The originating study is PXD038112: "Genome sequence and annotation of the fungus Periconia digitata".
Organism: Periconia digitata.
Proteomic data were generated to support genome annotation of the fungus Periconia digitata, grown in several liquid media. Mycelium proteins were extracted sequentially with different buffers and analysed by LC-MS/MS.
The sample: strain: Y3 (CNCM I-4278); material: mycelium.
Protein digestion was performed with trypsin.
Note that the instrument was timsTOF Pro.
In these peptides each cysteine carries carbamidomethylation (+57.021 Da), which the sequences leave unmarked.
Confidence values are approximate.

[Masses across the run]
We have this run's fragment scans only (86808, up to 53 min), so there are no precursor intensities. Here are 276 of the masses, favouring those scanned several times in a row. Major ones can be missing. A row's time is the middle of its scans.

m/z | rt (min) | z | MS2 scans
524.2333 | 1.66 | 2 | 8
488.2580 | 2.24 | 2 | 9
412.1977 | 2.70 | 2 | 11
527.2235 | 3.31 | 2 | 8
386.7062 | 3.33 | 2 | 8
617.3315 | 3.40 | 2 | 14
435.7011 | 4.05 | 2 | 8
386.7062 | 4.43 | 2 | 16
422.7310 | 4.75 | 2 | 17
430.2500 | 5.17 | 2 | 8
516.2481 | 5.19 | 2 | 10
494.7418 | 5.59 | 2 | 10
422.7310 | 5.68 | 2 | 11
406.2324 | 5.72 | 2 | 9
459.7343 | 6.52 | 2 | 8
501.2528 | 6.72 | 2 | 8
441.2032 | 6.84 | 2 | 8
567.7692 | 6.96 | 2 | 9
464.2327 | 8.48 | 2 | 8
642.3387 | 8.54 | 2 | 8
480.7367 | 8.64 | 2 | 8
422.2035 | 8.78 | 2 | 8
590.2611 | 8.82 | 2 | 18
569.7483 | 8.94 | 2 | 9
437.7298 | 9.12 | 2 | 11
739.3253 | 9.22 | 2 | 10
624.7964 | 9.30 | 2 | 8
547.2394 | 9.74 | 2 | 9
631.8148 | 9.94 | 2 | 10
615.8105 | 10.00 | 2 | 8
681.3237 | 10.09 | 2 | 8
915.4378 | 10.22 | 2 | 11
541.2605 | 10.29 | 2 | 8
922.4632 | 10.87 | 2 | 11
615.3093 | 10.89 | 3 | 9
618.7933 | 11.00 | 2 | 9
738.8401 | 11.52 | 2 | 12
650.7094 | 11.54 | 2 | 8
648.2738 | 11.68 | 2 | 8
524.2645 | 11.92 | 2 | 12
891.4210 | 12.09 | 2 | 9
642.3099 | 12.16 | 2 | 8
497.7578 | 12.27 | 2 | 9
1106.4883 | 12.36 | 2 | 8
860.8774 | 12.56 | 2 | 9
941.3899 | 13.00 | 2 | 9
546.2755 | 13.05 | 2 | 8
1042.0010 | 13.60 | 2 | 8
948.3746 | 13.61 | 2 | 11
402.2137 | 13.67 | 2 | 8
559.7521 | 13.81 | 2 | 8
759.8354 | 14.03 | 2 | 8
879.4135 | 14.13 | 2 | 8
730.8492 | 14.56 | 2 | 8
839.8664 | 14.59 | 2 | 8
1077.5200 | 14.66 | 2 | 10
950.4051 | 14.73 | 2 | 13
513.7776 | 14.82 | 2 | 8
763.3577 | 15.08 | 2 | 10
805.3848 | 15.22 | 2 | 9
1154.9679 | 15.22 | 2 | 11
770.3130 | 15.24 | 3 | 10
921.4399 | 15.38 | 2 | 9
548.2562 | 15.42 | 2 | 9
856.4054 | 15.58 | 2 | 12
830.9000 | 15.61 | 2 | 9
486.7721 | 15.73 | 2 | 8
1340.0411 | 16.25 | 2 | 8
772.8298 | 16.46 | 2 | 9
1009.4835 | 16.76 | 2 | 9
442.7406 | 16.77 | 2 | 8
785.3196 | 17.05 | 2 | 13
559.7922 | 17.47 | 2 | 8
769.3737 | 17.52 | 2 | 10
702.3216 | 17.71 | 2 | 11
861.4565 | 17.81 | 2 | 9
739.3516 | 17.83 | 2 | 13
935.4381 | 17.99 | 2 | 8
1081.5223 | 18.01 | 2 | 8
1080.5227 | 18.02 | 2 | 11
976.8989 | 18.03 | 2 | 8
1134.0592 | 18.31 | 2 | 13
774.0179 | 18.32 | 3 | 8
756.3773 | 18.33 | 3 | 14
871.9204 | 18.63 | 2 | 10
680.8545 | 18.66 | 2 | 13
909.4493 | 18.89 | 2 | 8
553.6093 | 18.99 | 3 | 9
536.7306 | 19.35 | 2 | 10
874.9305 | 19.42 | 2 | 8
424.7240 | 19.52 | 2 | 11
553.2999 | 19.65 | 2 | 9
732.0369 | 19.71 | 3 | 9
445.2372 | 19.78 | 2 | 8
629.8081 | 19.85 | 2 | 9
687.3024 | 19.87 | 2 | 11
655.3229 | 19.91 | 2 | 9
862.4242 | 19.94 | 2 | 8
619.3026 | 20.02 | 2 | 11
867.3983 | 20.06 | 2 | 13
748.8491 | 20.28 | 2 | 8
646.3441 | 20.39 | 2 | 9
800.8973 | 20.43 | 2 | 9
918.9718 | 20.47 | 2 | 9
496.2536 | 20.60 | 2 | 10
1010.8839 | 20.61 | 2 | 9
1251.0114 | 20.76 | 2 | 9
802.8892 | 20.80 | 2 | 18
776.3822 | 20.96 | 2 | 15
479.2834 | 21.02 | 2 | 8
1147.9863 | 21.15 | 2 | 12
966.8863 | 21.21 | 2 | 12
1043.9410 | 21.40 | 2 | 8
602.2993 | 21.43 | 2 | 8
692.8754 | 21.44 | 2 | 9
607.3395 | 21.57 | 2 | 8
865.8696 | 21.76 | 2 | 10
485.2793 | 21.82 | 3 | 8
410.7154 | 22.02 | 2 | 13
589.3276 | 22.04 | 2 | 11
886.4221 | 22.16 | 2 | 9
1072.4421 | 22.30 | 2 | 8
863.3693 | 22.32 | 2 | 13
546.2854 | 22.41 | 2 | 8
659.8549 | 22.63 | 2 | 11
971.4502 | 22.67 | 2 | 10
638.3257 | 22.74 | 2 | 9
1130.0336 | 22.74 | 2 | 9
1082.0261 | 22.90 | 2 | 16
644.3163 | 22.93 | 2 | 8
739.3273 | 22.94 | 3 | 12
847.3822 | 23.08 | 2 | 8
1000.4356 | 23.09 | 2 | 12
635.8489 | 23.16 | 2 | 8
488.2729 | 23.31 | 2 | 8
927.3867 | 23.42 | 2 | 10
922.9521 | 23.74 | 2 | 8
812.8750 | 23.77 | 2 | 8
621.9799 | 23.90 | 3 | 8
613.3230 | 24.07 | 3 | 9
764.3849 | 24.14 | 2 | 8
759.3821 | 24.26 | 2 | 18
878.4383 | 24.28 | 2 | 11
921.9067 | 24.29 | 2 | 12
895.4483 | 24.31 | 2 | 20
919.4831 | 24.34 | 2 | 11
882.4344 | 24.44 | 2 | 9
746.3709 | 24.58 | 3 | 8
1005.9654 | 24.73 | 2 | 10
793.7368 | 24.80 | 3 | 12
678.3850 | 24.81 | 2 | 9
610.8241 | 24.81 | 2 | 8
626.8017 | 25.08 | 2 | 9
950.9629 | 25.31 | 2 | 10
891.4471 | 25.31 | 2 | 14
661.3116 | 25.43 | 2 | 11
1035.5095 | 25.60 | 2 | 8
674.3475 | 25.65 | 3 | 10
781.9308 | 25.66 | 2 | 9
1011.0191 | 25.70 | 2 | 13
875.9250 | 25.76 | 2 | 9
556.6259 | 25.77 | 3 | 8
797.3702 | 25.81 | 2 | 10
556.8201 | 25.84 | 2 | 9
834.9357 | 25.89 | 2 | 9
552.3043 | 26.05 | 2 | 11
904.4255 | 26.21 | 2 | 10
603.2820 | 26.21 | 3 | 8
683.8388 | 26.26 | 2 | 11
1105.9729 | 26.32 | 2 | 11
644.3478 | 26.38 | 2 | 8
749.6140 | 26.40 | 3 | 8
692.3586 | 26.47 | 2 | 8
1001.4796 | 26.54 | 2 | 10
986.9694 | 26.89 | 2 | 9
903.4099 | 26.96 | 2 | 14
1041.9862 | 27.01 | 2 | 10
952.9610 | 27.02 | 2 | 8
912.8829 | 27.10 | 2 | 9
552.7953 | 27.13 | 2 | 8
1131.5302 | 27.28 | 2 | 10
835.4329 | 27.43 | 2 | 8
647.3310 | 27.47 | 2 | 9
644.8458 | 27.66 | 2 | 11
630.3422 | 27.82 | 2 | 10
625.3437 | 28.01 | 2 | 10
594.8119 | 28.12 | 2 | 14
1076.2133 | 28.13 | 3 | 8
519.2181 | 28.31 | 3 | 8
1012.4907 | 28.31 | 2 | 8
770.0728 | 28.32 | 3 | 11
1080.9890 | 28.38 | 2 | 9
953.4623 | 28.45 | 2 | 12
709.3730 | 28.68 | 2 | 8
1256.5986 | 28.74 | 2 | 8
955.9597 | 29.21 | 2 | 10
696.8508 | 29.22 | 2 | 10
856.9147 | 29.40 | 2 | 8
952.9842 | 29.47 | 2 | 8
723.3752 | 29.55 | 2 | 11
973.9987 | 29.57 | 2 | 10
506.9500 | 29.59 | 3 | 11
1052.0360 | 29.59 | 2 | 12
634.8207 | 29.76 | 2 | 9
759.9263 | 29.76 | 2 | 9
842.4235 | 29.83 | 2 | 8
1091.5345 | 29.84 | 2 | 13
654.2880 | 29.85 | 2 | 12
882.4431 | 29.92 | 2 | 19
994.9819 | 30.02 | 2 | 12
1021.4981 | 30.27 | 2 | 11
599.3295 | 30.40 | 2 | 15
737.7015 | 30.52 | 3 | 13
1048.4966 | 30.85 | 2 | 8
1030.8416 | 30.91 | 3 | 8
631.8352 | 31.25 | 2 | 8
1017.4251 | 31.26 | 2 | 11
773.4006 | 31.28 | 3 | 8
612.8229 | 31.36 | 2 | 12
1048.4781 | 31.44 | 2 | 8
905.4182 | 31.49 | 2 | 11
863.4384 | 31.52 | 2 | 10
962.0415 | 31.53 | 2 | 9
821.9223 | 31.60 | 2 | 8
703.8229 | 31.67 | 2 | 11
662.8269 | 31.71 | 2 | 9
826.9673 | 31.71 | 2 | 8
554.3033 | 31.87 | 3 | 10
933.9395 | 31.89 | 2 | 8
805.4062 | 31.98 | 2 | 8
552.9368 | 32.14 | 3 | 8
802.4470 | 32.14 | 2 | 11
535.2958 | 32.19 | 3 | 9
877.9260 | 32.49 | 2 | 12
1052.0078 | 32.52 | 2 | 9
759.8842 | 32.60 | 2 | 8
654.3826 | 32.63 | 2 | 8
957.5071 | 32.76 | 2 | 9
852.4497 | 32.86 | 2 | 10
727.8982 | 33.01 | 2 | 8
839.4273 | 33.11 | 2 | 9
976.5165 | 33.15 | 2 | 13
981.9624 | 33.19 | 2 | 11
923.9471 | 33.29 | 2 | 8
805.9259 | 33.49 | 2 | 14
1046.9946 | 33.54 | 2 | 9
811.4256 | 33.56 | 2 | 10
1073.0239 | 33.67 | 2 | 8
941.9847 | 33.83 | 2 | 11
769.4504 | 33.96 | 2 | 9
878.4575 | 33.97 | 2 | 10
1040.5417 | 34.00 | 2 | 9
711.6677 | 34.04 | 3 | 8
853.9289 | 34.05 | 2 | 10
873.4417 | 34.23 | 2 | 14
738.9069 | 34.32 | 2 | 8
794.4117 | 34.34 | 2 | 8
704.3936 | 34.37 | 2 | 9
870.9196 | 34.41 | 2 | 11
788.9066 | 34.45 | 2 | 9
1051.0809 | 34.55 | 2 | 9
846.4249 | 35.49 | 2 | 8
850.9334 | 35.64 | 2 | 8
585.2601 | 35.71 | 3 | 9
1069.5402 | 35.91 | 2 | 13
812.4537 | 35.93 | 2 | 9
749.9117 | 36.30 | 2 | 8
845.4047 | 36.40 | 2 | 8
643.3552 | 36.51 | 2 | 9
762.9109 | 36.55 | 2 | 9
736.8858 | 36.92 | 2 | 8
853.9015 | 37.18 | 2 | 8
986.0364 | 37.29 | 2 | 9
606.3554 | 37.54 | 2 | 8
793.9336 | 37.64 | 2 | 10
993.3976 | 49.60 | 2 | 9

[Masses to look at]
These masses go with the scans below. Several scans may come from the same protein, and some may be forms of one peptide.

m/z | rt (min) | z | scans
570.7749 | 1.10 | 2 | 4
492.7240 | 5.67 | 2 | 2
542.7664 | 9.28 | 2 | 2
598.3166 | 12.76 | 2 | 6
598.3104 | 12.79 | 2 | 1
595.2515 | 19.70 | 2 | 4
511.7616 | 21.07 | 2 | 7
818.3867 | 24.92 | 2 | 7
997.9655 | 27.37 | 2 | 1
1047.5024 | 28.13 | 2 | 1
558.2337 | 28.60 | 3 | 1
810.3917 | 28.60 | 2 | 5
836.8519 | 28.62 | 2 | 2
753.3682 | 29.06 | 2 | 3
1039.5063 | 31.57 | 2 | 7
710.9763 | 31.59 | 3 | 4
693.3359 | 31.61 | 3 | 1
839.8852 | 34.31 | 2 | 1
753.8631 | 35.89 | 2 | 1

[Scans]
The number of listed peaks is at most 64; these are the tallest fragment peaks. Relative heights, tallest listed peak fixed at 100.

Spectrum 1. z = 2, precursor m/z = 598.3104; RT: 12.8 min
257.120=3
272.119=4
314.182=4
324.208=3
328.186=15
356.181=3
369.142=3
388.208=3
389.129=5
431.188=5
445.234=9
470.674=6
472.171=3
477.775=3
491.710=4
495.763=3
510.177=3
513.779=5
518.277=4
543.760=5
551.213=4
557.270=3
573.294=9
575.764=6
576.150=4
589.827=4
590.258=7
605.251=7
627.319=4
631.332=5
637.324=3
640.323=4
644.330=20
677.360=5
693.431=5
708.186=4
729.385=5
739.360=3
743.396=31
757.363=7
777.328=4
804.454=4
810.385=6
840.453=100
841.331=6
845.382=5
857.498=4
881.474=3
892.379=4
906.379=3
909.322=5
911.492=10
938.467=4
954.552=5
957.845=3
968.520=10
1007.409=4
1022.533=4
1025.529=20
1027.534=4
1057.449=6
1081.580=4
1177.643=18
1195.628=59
Match: GLGGAPVAQGPSGK
Chance of being right: 0.90
Fragment annotation: 388.208 y4 | 445.234 y5 | 573.294 y6 | 644.330 y7 | 743.396 y8 | 840.453 y9 | 911.492 y10 | 968.520 y11 | 1025.529 y12 | 1195.628 precursor | 257.120 internal AQG

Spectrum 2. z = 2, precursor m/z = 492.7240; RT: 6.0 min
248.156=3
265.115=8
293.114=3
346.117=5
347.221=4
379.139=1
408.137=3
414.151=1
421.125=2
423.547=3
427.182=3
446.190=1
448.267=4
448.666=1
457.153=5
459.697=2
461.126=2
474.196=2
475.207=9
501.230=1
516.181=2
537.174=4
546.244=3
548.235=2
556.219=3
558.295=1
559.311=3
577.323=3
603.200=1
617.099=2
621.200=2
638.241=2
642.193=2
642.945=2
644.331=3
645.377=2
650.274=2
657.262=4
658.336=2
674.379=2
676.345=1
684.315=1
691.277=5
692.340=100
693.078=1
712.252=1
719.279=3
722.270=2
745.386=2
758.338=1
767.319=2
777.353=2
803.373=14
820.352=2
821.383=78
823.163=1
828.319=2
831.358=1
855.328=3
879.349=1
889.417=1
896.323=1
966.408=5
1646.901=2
Match: YEDETVTK
Chance of being right: 0.99
Fragment annotation: 248.156 y2 | 347.221 y3 | 448.267 y4 | 577.323 y5 | 692.340 y6 | 821.383 y7 | 293.114 b2 | 408.137 b3 | 537.174 b4 | 638.241 b5 | 559.311 y5-H2O | 803.373 y7-H2O | 719.279 b6-H2O | 820.352 b7-H2O | 265.115 a2

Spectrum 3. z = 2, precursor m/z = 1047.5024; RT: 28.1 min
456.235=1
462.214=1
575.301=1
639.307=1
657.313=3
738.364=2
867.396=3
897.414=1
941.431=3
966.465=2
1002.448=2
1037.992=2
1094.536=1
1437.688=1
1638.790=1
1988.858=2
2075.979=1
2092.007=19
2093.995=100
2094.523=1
Match: VIDQGGSPM[Oxidation]VQVEYLGEEK
Chance of being right: 0.90
Fragment annotation: 462.214 y4 | 575.301 y5 | 738.364 y6 | 867.396 y7 | 966.465 y8 | 1094.536 y9 | 1437.688 y12 | 1638.790 y15 | 941.431 y17^2 | 657.313 b7 | 639.307 b7-H2O | 2093.995 precursor

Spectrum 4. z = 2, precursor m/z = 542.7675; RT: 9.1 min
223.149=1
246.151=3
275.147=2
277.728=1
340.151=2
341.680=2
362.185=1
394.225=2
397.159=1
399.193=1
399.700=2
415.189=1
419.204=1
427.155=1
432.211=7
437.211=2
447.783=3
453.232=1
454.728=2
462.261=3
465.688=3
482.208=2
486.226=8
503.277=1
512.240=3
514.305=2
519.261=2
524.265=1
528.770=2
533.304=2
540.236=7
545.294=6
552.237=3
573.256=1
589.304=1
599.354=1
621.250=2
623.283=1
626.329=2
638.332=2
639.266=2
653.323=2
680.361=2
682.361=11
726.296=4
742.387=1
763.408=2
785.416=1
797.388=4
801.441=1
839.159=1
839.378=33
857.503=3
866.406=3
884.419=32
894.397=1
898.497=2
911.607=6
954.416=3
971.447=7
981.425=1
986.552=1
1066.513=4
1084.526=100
Match: LSSDHIADAR
Chance of being right: 0.99
Fragment annotation: 246.151 y2 | 432.211 y4 | 545.294 y5 | 682.361 y6 | 341.680 y6^2 | 797.388 y7 | 399.193 y7^2 | 884.419 y8 | 971.447 y9 | 486.226 y9^2 | 540.236 b5 | 653.323 b6 | 839.378 b8 | 415.189 y4-NH3 | 866.406 y8-H2O | 954.416 y9-NH3 | 512.240 a5 | 1084.526 precursor | 427.155 internal SSDH | 437.211 internal DHIA

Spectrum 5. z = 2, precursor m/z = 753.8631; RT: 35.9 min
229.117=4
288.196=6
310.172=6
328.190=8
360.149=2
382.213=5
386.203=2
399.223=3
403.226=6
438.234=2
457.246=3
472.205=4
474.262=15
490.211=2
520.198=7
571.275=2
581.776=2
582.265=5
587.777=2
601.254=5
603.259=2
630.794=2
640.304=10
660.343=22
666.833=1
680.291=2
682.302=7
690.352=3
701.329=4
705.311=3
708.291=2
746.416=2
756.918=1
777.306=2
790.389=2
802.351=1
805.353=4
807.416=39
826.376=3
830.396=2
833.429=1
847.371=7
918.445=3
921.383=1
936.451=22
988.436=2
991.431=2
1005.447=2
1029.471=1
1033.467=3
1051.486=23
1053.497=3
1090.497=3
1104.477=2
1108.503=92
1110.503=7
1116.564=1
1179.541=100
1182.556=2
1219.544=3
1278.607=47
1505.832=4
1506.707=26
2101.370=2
Match: EVVAGDEFWADLR
Chance of being right: 0.99
Fragment annotation: 403.226 y3 | 474.262 y4 | 660.343 y5 | 807.416 y6 | 936.451 y7 | 1051.486 y8 | 1108.503 y9 | 1179.541 y10 | 1278.607 y11 | 229.117 b2 | 328.190 b3 | 399.223 b4 | 571.275 b6 | 847.371 b8 | 1033.467 b9 | 1219.544 b11 | 386.203 y3-NH3 | 457.246 y4-NH3 | 790.389 y6-NH3 | 918.445 y7-H2O | 1090.497 y9-H2O | 630.794 y11-H2O^2 | 310.172 b3-H2O | 438.234 b5-H2O | 682.302 b7-H2O

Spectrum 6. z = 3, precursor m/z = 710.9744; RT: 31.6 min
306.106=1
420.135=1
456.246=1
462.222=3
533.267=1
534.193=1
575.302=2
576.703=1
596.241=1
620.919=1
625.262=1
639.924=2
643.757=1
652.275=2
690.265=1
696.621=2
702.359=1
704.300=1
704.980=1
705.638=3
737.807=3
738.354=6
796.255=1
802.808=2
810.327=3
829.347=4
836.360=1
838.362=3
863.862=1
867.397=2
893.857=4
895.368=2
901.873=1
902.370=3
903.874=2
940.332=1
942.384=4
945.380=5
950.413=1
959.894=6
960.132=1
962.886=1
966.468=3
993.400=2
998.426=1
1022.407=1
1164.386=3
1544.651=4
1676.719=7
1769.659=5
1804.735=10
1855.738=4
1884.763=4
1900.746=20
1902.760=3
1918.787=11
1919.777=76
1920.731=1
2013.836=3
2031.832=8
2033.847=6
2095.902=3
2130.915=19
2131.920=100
Against scan 3, the neutral mass is about 36.91 Da heavier. Shared peaks include that scan's y4, y5 and y6. Moved by the same mass, divided by the ion's charge: scan 3's y17^2 to 959.894.
Match: VIDQGGSPMVQVEYLGEEK with an iron(III) ion in place of three protons (+52.911 Da) (unlocalised)
Chance of being right: 0.90
Fragment annotation: 462.222 y4 | 575.302 y5 | 738.354 y6 | 737.807 y12^2 | 838.362 y15^2 | 902.370 y16^2 | 1918.787 y17 | 959.894 y17^2 | 2031.832 y18 | 456.246 b4 | 1855.738 b17 | 829.347 y15-H2O^2 | 893.857 y16-NH3^2 | 1900.746 y17-H2O | 2013.836 y18-H2O | 867.397 b9-H2O | 966.468 b10-H2O | 704.980 precursor-H2O^3 | 2130.915 precursor

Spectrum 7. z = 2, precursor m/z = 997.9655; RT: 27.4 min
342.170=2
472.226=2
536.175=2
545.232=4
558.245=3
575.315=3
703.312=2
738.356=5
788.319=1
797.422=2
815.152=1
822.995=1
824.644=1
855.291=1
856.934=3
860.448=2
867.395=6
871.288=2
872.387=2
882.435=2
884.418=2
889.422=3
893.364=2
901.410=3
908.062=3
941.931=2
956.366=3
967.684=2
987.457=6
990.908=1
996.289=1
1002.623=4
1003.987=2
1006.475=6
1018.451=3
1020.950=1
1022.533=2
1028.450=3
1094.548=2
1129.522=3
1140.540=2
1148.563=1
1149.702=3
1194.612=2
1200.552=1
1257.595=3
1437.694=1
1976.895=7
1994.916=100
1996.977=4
Compared with scan 3, this peptide measures about 99.07 Da lighter. Shared peaks include scan 3's y5, y6, y7, y9 and y12. Moved by the same mass: that scan's b7 to 558.245 (b6 here).
Match: IDQGGSPM[Oxidation]VQVEYLGEEK
Chance of being right: 0.80
Fragment annotation: 575.315 y5 | 738.356 y6 | 867.395 y7 | 1094.548 y9 | 1437.694 y12 | 558.245 b6 | 901.410 b9 | 1257.595 b12

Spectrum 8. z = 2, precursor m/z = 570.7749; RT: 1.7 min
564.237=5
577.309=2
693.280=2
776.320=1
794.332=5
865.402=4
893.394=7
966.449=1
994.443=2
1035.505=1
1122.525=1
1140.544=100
Compared with scan 2, the neutral mass is about 156.10 Da heavier. Shifted by that mass: that scan's b3 to 564.237 (b4 here), b4 to 693.280 (b5 here), b5 to 794.332 (b6 here).
Match: RYEDETVTK
Chance of being right: 0.99
Fragment annotation: 564.237 b4 | 693.280 b5 | 794.332 b6 | 893.394 b7 | 994.443 b8 | 776.320 b6-H2O | 865.402 a7 | 966.449 a8 | 1140.544 precursor

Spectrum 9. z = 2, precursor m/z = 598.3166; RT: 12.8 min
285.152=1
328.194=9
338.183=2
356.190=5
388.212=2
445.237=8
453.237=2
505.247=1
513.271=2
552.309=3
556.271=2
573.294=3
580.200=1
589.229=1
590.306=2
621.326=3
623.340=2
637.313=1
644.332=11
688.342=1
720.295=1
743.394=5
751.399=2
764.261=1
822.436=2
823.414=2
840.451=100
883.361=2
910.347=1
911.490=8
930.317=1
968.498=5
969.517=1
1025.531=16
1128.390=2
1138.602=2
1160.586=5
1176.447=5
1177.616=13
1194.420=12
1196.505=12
Same precursor as scan 1 and at about the same time. The peaks in common include that scan's y5, y6, y7, y8, y9, y10, y11 and y12.
Match: GLGGAPVAQGPSGK
Chance of being right: 0.99
Fragment annotation: 388.212 y4 | 445.237 y5 | 573.294 y6 | 644.332 y7 | 743.394 y8 | 840.451 y9 | 911.490 y10 | 968.498 y11 | 1025.531 y12 | 513.271 y12^2 | 1138.602 y13 | 285.152 b4 | 356.190 b5 | 453.237 b6 | 552.309 b7 | 623.340 b8 | 751.399 b9 | 556.271 y6-NH3 | 822.436 y9-H2O | 823.414 y9-NH3 | 338.183 b5-H2O | 328.194 a5

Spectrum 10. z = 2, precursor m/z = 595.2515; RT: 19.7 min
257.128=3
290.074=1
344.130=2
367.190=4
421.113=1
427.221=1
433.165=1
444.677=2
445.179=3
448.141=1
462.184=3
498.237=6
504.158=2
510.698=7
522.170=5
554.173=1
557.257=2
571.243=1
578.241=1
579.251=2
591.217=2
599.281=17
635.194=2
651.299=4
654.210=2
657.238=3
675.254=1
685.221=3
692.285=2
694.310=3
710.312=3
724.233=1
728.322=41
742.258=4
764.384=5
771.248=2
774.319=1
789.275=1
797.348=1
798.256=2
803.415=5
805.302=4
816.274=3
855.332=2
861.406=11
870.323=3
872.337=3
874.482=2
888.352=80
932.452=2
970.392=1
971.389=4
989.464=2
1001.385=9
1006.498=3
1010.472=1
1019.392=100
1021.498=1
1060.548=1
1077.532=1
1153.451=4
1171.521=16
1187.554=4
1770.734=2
Match: unassigned

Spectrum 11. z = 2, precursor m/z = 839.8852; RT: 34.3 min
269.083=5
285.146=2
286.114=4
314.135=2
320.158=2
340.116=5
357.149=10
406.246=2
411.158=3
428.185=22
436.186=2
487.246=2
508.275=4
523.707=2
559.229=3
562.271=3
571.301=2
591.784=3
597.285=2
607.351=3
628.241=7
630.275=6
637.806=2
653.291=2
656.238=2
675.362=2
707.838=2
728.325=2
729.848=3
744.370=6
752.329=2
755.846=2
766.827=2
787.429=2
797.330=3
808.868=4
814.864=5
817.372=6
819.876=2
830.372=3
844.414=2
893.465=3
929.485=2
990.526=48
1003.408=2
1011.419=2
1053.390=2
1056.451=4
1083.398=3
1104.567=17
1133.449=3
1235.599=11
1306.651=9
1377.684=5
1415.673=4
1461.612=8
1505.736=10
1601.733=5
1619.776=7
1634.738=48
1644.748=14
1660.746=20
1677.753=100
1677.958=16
Match: [Carbamyl]-NQAAM[Oxidation]NPANTVFDVK
Chance of being right: 0.90
Fragment annotation: 508.275 y4 | 607.351 y5 | 893.465 y8 | 990.526 y9 | 1104.567 y10 | 286.114 b2 | 357.149 b3 | 428.185 b4 | 487.246 y9-NH3^2 | 269.083 b2-NH3 | 411.158 b4-NH3

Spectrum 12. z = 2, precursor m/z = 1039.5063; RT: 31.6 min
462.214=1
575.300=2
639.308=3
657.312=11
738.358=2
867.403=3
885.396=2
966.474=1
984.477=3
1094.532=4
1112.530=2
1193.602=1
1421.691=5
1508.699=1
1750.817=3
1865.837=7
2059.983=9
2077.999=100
Relative to scan 3, the neutral mass is about 15.99 Da lighter. Recurring here: scan 3's b7, y4, y5, y6, y7, y8 and y9. Moved by the same mass: that scan's y12 to 1421.691.
Match: VIDQGGSPMVQVEYLGEEK
Chance of being right: 0.99
Fragment annotation: 462.214 y4 | 575.300 y5 | 738.358 y6 | 867.403 y7 | 966.474 y8 | 1094.532 y9 | 1193.602 y10 | 1421.691 y12 | 1508.699 y13 | 1750.817 y16 | 1865.837 y17 | 657.312 b7 | 885.396 b9 | 984.477 b10 | 1112.530 b11 | 639.308 b7-H2O | 2077.999 precursor

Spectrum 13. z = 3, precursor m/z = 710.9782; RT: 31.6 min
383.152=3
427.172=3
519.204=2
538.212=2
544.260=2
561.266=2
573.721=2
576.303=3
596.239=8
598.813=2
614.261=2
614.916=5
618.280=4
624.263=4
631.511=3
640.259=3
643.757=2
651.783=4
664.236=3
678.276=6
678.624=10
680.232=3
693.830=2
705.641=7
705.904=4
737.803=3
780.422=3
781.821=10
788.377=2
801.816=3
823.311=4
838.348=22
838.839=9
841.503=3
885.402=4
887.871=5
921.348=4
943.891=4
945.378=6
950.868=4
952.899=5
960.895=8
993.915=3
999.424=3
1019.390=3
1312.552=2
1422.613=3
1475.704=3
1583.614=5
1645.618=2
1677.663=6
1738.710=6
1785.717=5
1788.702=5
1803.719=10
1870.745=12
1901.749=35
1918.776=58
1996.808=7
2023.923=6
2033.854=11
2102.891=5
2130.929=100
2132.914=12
Match: unidentified

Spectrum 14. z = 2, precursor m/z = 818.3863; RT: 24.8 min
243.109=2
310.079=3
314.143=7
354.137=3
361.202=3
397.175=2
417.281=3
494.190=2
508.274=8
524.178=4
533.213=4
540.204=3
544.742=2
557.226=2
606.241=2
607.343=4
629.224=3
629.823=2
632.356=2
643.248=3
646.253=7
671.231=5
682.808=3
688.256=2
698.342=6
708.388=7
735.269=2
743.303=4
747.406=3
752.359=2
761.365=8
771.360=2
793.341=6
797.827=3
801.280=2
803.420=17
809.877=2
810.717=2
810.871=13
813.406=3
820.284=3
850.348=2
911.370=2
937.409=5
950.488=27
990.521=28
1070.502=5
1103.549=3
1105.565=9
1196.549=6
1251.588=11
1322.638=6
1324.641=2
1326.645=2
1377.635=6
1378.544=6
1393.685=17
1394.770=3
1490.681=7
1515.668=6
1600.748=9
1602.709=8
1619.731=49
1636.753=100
Against scan 11, the neutral mass is about 43.00 Da lighter. Shared peaks include scan 11's y4, y5 and y9. Moved by the same mass: that scan's b2 to 243.109, b3 to 314.143.
Match: NQAAM[Oxidation]NPANTVFDVK
Chance of being right: 0.99
Fragment annotation: 361.202 y3 | 508.274 y4 | 607.343 y5 | 708.388 y6 | 990.521 y9 | 1251.588 y11 | 1322.638 y12 | 1393.685 y13 | 761.365 y14^2 | 243.109 b2 | 314.143 b3 | 646.253 b6 | 743.303 b7 | 752.359 y14-H2O^2 | 629.224 b6-NH3 | 911.370 b9-NH3 | 809.877 precursor-NH3^2

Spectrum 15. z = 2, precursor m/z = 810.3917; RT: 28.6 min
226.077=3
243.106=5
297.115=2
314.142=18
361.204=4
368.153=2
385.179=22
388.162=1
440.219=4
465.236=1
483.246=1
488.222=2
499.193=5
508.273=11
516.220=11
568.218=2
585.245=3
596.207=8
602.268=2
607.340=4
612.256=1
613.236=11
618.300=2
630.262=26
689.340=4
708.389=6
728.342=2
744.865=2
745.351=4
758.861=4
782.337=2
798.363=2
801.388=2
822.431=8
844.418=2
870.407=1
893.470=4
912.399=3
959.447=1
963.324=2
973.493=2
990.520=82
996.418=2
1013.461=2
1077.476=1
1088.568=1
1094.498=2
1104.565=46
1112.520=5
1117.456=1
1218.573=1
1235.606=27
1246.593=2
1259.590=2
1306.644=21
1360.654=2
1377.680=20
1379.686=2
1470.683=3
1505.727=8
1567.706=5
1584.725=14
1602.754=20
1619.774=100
Relative to scan 14, this peptide measures about 15.99 Da lighter. The peaks in common include scan 14's b2, b3, y3, y4, y5, y6 and y9. Moved by the same mass: that scan's b6 to 630.262, y11 to 1235.606, y12 to 1306.644, y13 to 1377.680.
Match: NQAAMNPANTVFDVK
Chance of being right: 0.99
Fragment annotation: 361.204 y3 | 508.273 y4 | 607.340 y5 | 708.389 y6 | 822.431 y7 | 893.470 y8 | 990.520 y9 | 1104.565 y10 | 1235.606 y11 | 618.300 y11^2 | 1306.644 y12 | 1377.680 y13 | 689.340 y13^2 | 1505.727 y14 | 243.106 b2 | 314.142 b3 | 385.179 b4 | 516.220 b5 | 630.262 b6 | 798.363 b8 | 912.399 b9 | 1013.461 b10 | 1112.520 b11 | 1259.590 b12 | 973.493 y9-NH3 | 1218.573 y11-NH3 | 1360.654 y13-NH3 | 744.865 y14-NH3^2 | 226.077 b2-NH3 | 297.115 b3-NH3 | 368.153 b4-NH3 | 499.193 b5-NH3 | 612.256 b6-H2O | 613.236 b6-NH3 | 996.418 b10-NH3 | 1094.498 b11-H2O | 488.222 a5 | 602.268 a6 | 801.388 precursor-H2O^2 | 1619.774 precursor | 388.162 internal AAMN

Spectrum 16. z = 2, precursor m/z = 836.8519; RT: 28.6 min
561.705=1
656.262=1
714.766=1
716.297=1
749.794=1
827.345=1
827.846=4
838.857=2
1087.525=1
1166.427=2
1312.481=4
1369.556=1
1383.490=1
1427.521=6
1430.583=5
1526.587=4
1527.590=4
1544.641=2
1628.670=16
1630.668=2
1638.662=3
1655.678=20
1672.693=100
Match: NQAAMNPANTVFDVK with an iron(III) ion in place of three protons (+52.911 Da) (unlocalised)
Chance of being right: 0.40
Fragment annotation: 1430.583 y13 | 1427.521 b13 | 1526.587 b14 | 827.846 precursor-H2O^2 | 1672.693 precursor | 1527.590 b14 13C

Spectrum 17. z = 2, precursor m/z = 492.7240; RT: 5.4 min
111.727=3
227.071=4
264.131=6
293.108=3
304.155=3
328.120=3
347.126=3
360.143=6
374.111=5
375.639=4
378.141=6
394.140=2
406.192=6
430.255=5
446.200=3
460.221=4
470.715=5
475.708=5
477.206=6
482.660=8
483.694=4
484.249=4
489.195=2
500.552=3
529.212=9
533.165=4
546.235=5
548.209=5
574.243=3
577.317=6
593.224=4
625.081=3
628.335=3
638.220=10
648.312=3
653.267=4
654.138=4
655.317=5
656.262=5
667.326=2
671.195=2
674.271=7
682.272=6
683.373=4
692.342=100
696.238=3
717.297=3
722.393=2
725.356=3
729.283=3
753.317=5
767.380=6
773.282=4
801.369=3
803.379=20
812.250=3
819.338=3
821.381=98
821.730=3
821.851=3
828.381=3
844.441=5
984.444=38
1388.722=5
Same precursor as scan 2. The peaks in common include scan 2's b2, y5, y6 and y7.
Match: YEDETVTK
Chance of being right: 0.80
Fragment annotation: 577.317 y5 | 692.342 y6 | 821.381 y7 | 293.108 b2 | 638.220 b5 | 430.255 y4-H2O | 803.379 y7-H2O | 984.444 precursor

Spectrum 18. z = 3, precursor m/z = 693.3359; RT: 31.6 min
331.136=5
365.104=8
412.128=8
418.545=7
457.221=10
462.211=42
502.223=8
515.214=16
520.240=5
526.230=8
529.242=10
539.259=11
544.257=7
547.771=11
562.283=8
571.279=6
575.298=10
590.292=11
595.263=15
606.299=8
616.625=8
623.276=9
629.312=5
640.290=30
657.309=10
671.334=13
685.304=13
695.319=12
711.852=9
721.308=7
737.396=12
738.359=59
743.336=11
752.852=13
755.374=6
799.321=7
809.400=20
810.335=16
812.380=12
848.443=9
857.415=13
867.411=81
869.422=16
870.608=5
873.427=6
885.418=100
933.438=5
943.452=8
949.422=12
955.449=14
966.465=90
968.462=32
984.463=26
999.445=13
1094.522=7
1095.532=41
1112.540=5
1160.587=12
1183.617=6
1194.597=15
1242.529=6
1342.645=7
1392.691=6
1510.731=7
Same neutral mass as scan 12, at another charge and at about the same time. The peaks in common include that scan's b10, b11, y4, y5, y6, y7, y8 and y9.
Match: VIDQGGSPMVQVEYLGEEK
Chance of being right: 0.99
Fragment annotation: 462.211 y4 | 575.298 y5 | 738.359 y6 | 867.411 y7 | 966.465 y8 | 1094.522 y9 | 547.771 y9^2 | 933.438 y17^2 | 657.309 b7 | 885.418 b9 | 984.463 b10 | 1112.540 b11 | 539.259 y9-NH3^2 | 640.290 b7-NH3 | 1095.532 b11-NH3 | 1194.597 b12-NH3 | 857.415 a9

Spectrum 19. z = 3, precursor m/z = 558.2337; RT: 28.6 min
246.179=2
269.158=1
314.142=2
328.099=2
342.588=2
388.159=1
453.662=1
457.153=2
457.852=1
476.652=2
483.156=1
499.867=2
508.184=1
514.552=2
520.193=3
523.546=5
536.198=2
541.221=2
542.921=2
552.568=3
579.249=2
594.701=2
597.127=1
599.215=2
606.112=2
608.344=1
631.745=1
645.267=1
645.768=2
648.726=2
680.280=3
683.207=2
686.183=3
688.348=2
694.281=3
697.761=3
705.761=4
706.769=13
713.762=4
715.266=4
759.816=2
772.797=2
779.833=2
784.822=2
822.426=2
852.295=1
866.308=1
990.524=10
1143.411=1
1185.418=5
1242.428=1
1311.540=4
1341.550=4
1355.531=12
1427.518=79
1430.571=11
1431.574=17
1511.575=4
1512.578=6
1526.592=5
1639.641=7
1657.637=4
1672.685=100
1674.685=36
Match: none found

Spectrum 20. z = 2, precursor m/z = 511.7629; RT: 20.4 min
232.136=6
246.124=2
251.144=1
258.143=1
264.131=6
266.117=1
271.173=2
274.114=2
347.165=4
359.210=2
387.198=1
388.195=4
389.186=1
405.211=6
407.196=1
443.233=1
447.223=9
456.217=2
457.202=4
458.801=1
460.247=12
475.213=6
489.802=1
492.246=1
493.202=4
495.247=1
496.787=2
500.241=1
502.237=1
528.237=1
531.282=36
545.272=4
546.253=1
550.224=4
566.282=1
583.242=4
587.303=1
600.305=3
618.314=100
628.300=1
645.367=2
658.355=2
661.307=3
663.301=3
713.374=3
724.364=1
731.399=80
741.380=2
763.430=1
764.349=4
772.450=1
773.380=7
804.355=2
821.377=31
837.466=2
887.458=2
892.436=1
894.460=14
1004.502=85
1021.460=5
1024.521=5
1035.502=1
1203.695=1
Match: QYLSALDGR
Chance of being right: 0.99
Fragment annotation: 232.136 y2 | 347.165 y3 | 460.247 y4 | 531.282 y5 | 618.314 y6 | 731.399 y7 | 894.460 y8 | 405.211 b3 | 492.246 b4 | 600.305 y6-H2O | 274.114 b2-H2O | 387.198 b3-H2O | 475.213 b4-NH3 | 545.272 b5-H2O | 546.253 b5-NH3 | 658.355 b6-H2O | 773.380 b7-H2O | 264.131 a2

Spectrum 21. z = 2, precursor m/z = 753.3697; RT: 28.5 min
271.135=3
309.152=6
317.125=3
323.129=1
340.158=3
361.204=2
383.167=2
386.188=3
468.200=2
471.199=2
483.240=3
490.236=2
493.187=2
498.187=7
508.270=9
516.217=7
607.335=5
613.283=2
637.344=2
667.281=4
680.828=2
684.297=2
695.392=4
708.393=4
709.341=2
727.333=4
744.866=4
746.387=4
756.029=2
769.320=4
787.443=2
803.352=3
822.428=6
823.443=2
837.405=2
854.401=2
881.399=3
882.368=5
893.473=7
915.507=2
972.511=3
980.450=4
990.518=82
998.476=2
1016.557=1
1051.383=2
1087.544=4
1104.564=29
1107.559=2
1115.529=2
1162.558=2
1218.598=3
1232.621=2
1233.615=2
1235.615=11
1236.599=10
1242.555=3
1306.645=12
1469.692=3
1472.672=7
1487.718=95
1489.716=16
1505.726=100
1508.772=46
Relative to scan 15, the neutral mass is about 114.04 Da lighter. Recurring here: scan 15's y5, y6, y7, y8, y9, y10, y11 and y12. Shifted by that mass: scan 15's b4 to 271.135 (b3 here), b6 to 516.217 (b5 here), b11 to 998.476 (b10 here).
Match: QAAMNPANTVFDVK
Chance of being right: 0.99
Fragment annotation: 361.204 y3 | 508.270 y4 | 607.335 y5 | 708.393 y6 | 822.428 y7 | 893.473 y8 | 990.518 y9 | 1104.564 y10 | 1235.615 y11 | 1306.645 y12 | 271.135 b3 | 516.217 b5 | 613.283 b6 | 684.297 b7 | 998.476 b10 | 972.511 y9-H2O | 1087.544 y10-NH3 | 1218.598 y11-NH3 | 680.828 y13-NH3^2 | 667.281 b7-NH3 | 881.399 b9-H2O | 882.368 b9-NH3 | 980.450 b10-H2O | 1242.555 b12-H2O | 744.866 precursor-NH3^2 | 1505.726 precursor | 317.125 internal AMN

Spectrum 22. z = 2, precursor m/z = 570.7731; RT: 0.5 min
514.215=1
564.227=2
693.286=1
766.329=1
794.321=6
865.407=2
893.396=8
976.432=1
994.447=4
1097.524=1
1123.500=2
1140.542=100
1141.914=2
The same precursor as scan 8. The peaks in common include scan 8's b5, b6, b7 and b8.
Match: RYEDETVTK
Chance of being right: 0.99
Fragment annotation: 693.286 b5 | 794.321 b6 | 893.396 b7 | 994.447 b8 | 976.432 b8-H2O | 865.407 a7

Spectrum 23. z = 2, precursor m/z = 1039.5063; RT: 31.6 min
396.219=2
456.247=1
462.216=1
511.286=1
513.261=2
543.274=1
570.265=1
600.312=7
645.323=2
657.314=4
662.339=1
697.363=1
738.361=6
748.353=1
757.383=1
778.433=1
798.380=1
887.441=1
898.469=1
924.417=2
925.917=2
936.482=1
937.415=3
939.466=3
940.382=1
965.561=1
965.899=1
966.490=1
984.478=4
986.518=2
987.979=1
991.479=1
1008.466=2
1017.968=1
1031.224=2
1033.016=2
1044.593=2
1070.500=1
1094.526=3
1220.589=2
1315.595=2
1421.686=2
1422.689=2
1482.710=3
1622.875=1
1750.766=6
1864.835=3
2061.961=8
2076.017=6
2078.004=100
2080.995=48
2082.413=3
Same precursor as scan 12 and at about the same time. Recurring here: scan 12's b7, b10, y4, y6, y9 and y12.
Match: VIDQGGSPMVQVEYLGEEK
Chance of being right: 0.90
Fragment annotation: 462.216 y4 | 738.361 y6 | 1094.526 y9 | 1421.686 y12 | 456.247 b4 | 513.261 b5 | 657.314 b7 | 984.478 b10 | 924.417 y17-H2O^2 | 2078.004 precursor | 1422.689 y12 13C

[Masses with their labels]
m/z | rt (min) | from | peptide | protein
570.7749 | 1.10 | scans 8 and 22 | RYEDETVTK | non-chaperonin molecular chaperone ATPase (A0A9W4U319)
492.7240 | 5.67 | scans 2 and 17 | YEDETVTK | non-chaperonin molecular chaperone ATPase (A0A9W4U319)
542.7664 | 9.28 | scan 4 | LSSDHIADAR | Ubiquitin-like domain-containing protein (A0A9W4UF02)
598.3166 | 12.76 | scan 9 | GLGGAPVAQGPSGK | Ubiquitin-like domain-containing protein (A0A9W4UF02)
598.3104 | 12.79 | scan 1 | GLGGAPVAQGPSGK | Ubiquitin-like domain-containing protein (A0A9W4UF02)
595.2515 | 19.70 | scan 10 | no label | -
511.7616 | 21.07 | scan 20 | QYLSALDGR | Ubiquitin-like domain-containing protein (A0A9W4UF02)
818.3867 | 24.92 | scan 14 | NQAAM[Oxidation]NPANTVFDVK | non-chaperonin molecular chaperone ATPase (A0A9W4U319)
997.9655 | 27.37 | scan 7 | IDQGGSPM[Oxidation]VQVEYLGEEK (uncertain) | non-chaperonin molecular chaperone ATPase (A0A9W4U319), if the peptide is right
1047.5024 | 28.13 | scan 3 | VIDQGGSPM[Oxidation]VQVEYLGEEK | non-chaperonin molecular chaperone ATPase (A0A9W4U319)
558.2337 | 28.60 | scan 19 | no label | -
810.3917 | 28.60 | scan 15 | NQAAMNPANTVFDVK | non-chaperonin molecular chaperone ATPase (A0A9W4U319)
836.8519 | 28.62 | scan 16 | NQAAMNPANTVFDVK, carrying an iron(III) ion in place of three protons (+52.911 Da) at an undetermined site (only a guess) | non-chaperonin molecular chaperone ATPase (A0A9W4U319), if the peptide is right
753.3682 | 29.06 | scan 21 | QAAMNPANTVFDVK | non-chaperonin molecular chaperone ATPase (A0A9W4U319)
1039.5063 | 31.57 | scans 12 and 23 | VIDQGGSPMVQVEYLGEEK | non-chaperonin molecular chaperone ATPase (A0A9W4U319)
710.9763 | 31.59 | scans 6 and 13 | VIDQGGSPMVQVEYLGEEK + an iron(III) ion in place of three protons (+52.911 Da) (site open) | non-chaperonin molecular chaperone ATPase (A0A9W4U319)
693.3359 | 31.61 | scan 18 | VIDQGGSPMVQVEYLGEEK | non-chaperonin molecular chaperone ATPase (A0A9W4U319)
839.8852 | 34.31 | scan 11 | [Carbamyl]-NQAAM[Oxidation]NPANTVFDVK | non-chaperonin molecular chaperone ATPase (A0A9W4U319)
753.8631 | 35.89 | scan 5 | EVVAGDEFWADLR | Ubiquitin-like domain-containing protein (A0A9W4UF02)

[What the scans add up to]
- Scans 1, 4, 5, 9 and 20: 4 peptides of Ubiquitin-like domain-containing protein (PDIGIT_LOCUS6734, A0A9W4UF02). These scans cover residues 9-17, 21-30 and 185-211 of its 239 residues.
- Scans 2, 3, 6, 8, 11, 12, 14, 15, 18, 21, 22 and 23: 5 peptides of non-chaperonin molecular chaperone ATPase (PDIGIT_LOCUS2044, A0A9W4U319). These scans cover residues 60-74, 80-88 and 97-115 of its 614 residues. Scans 7, 16 and 17 may belong here too.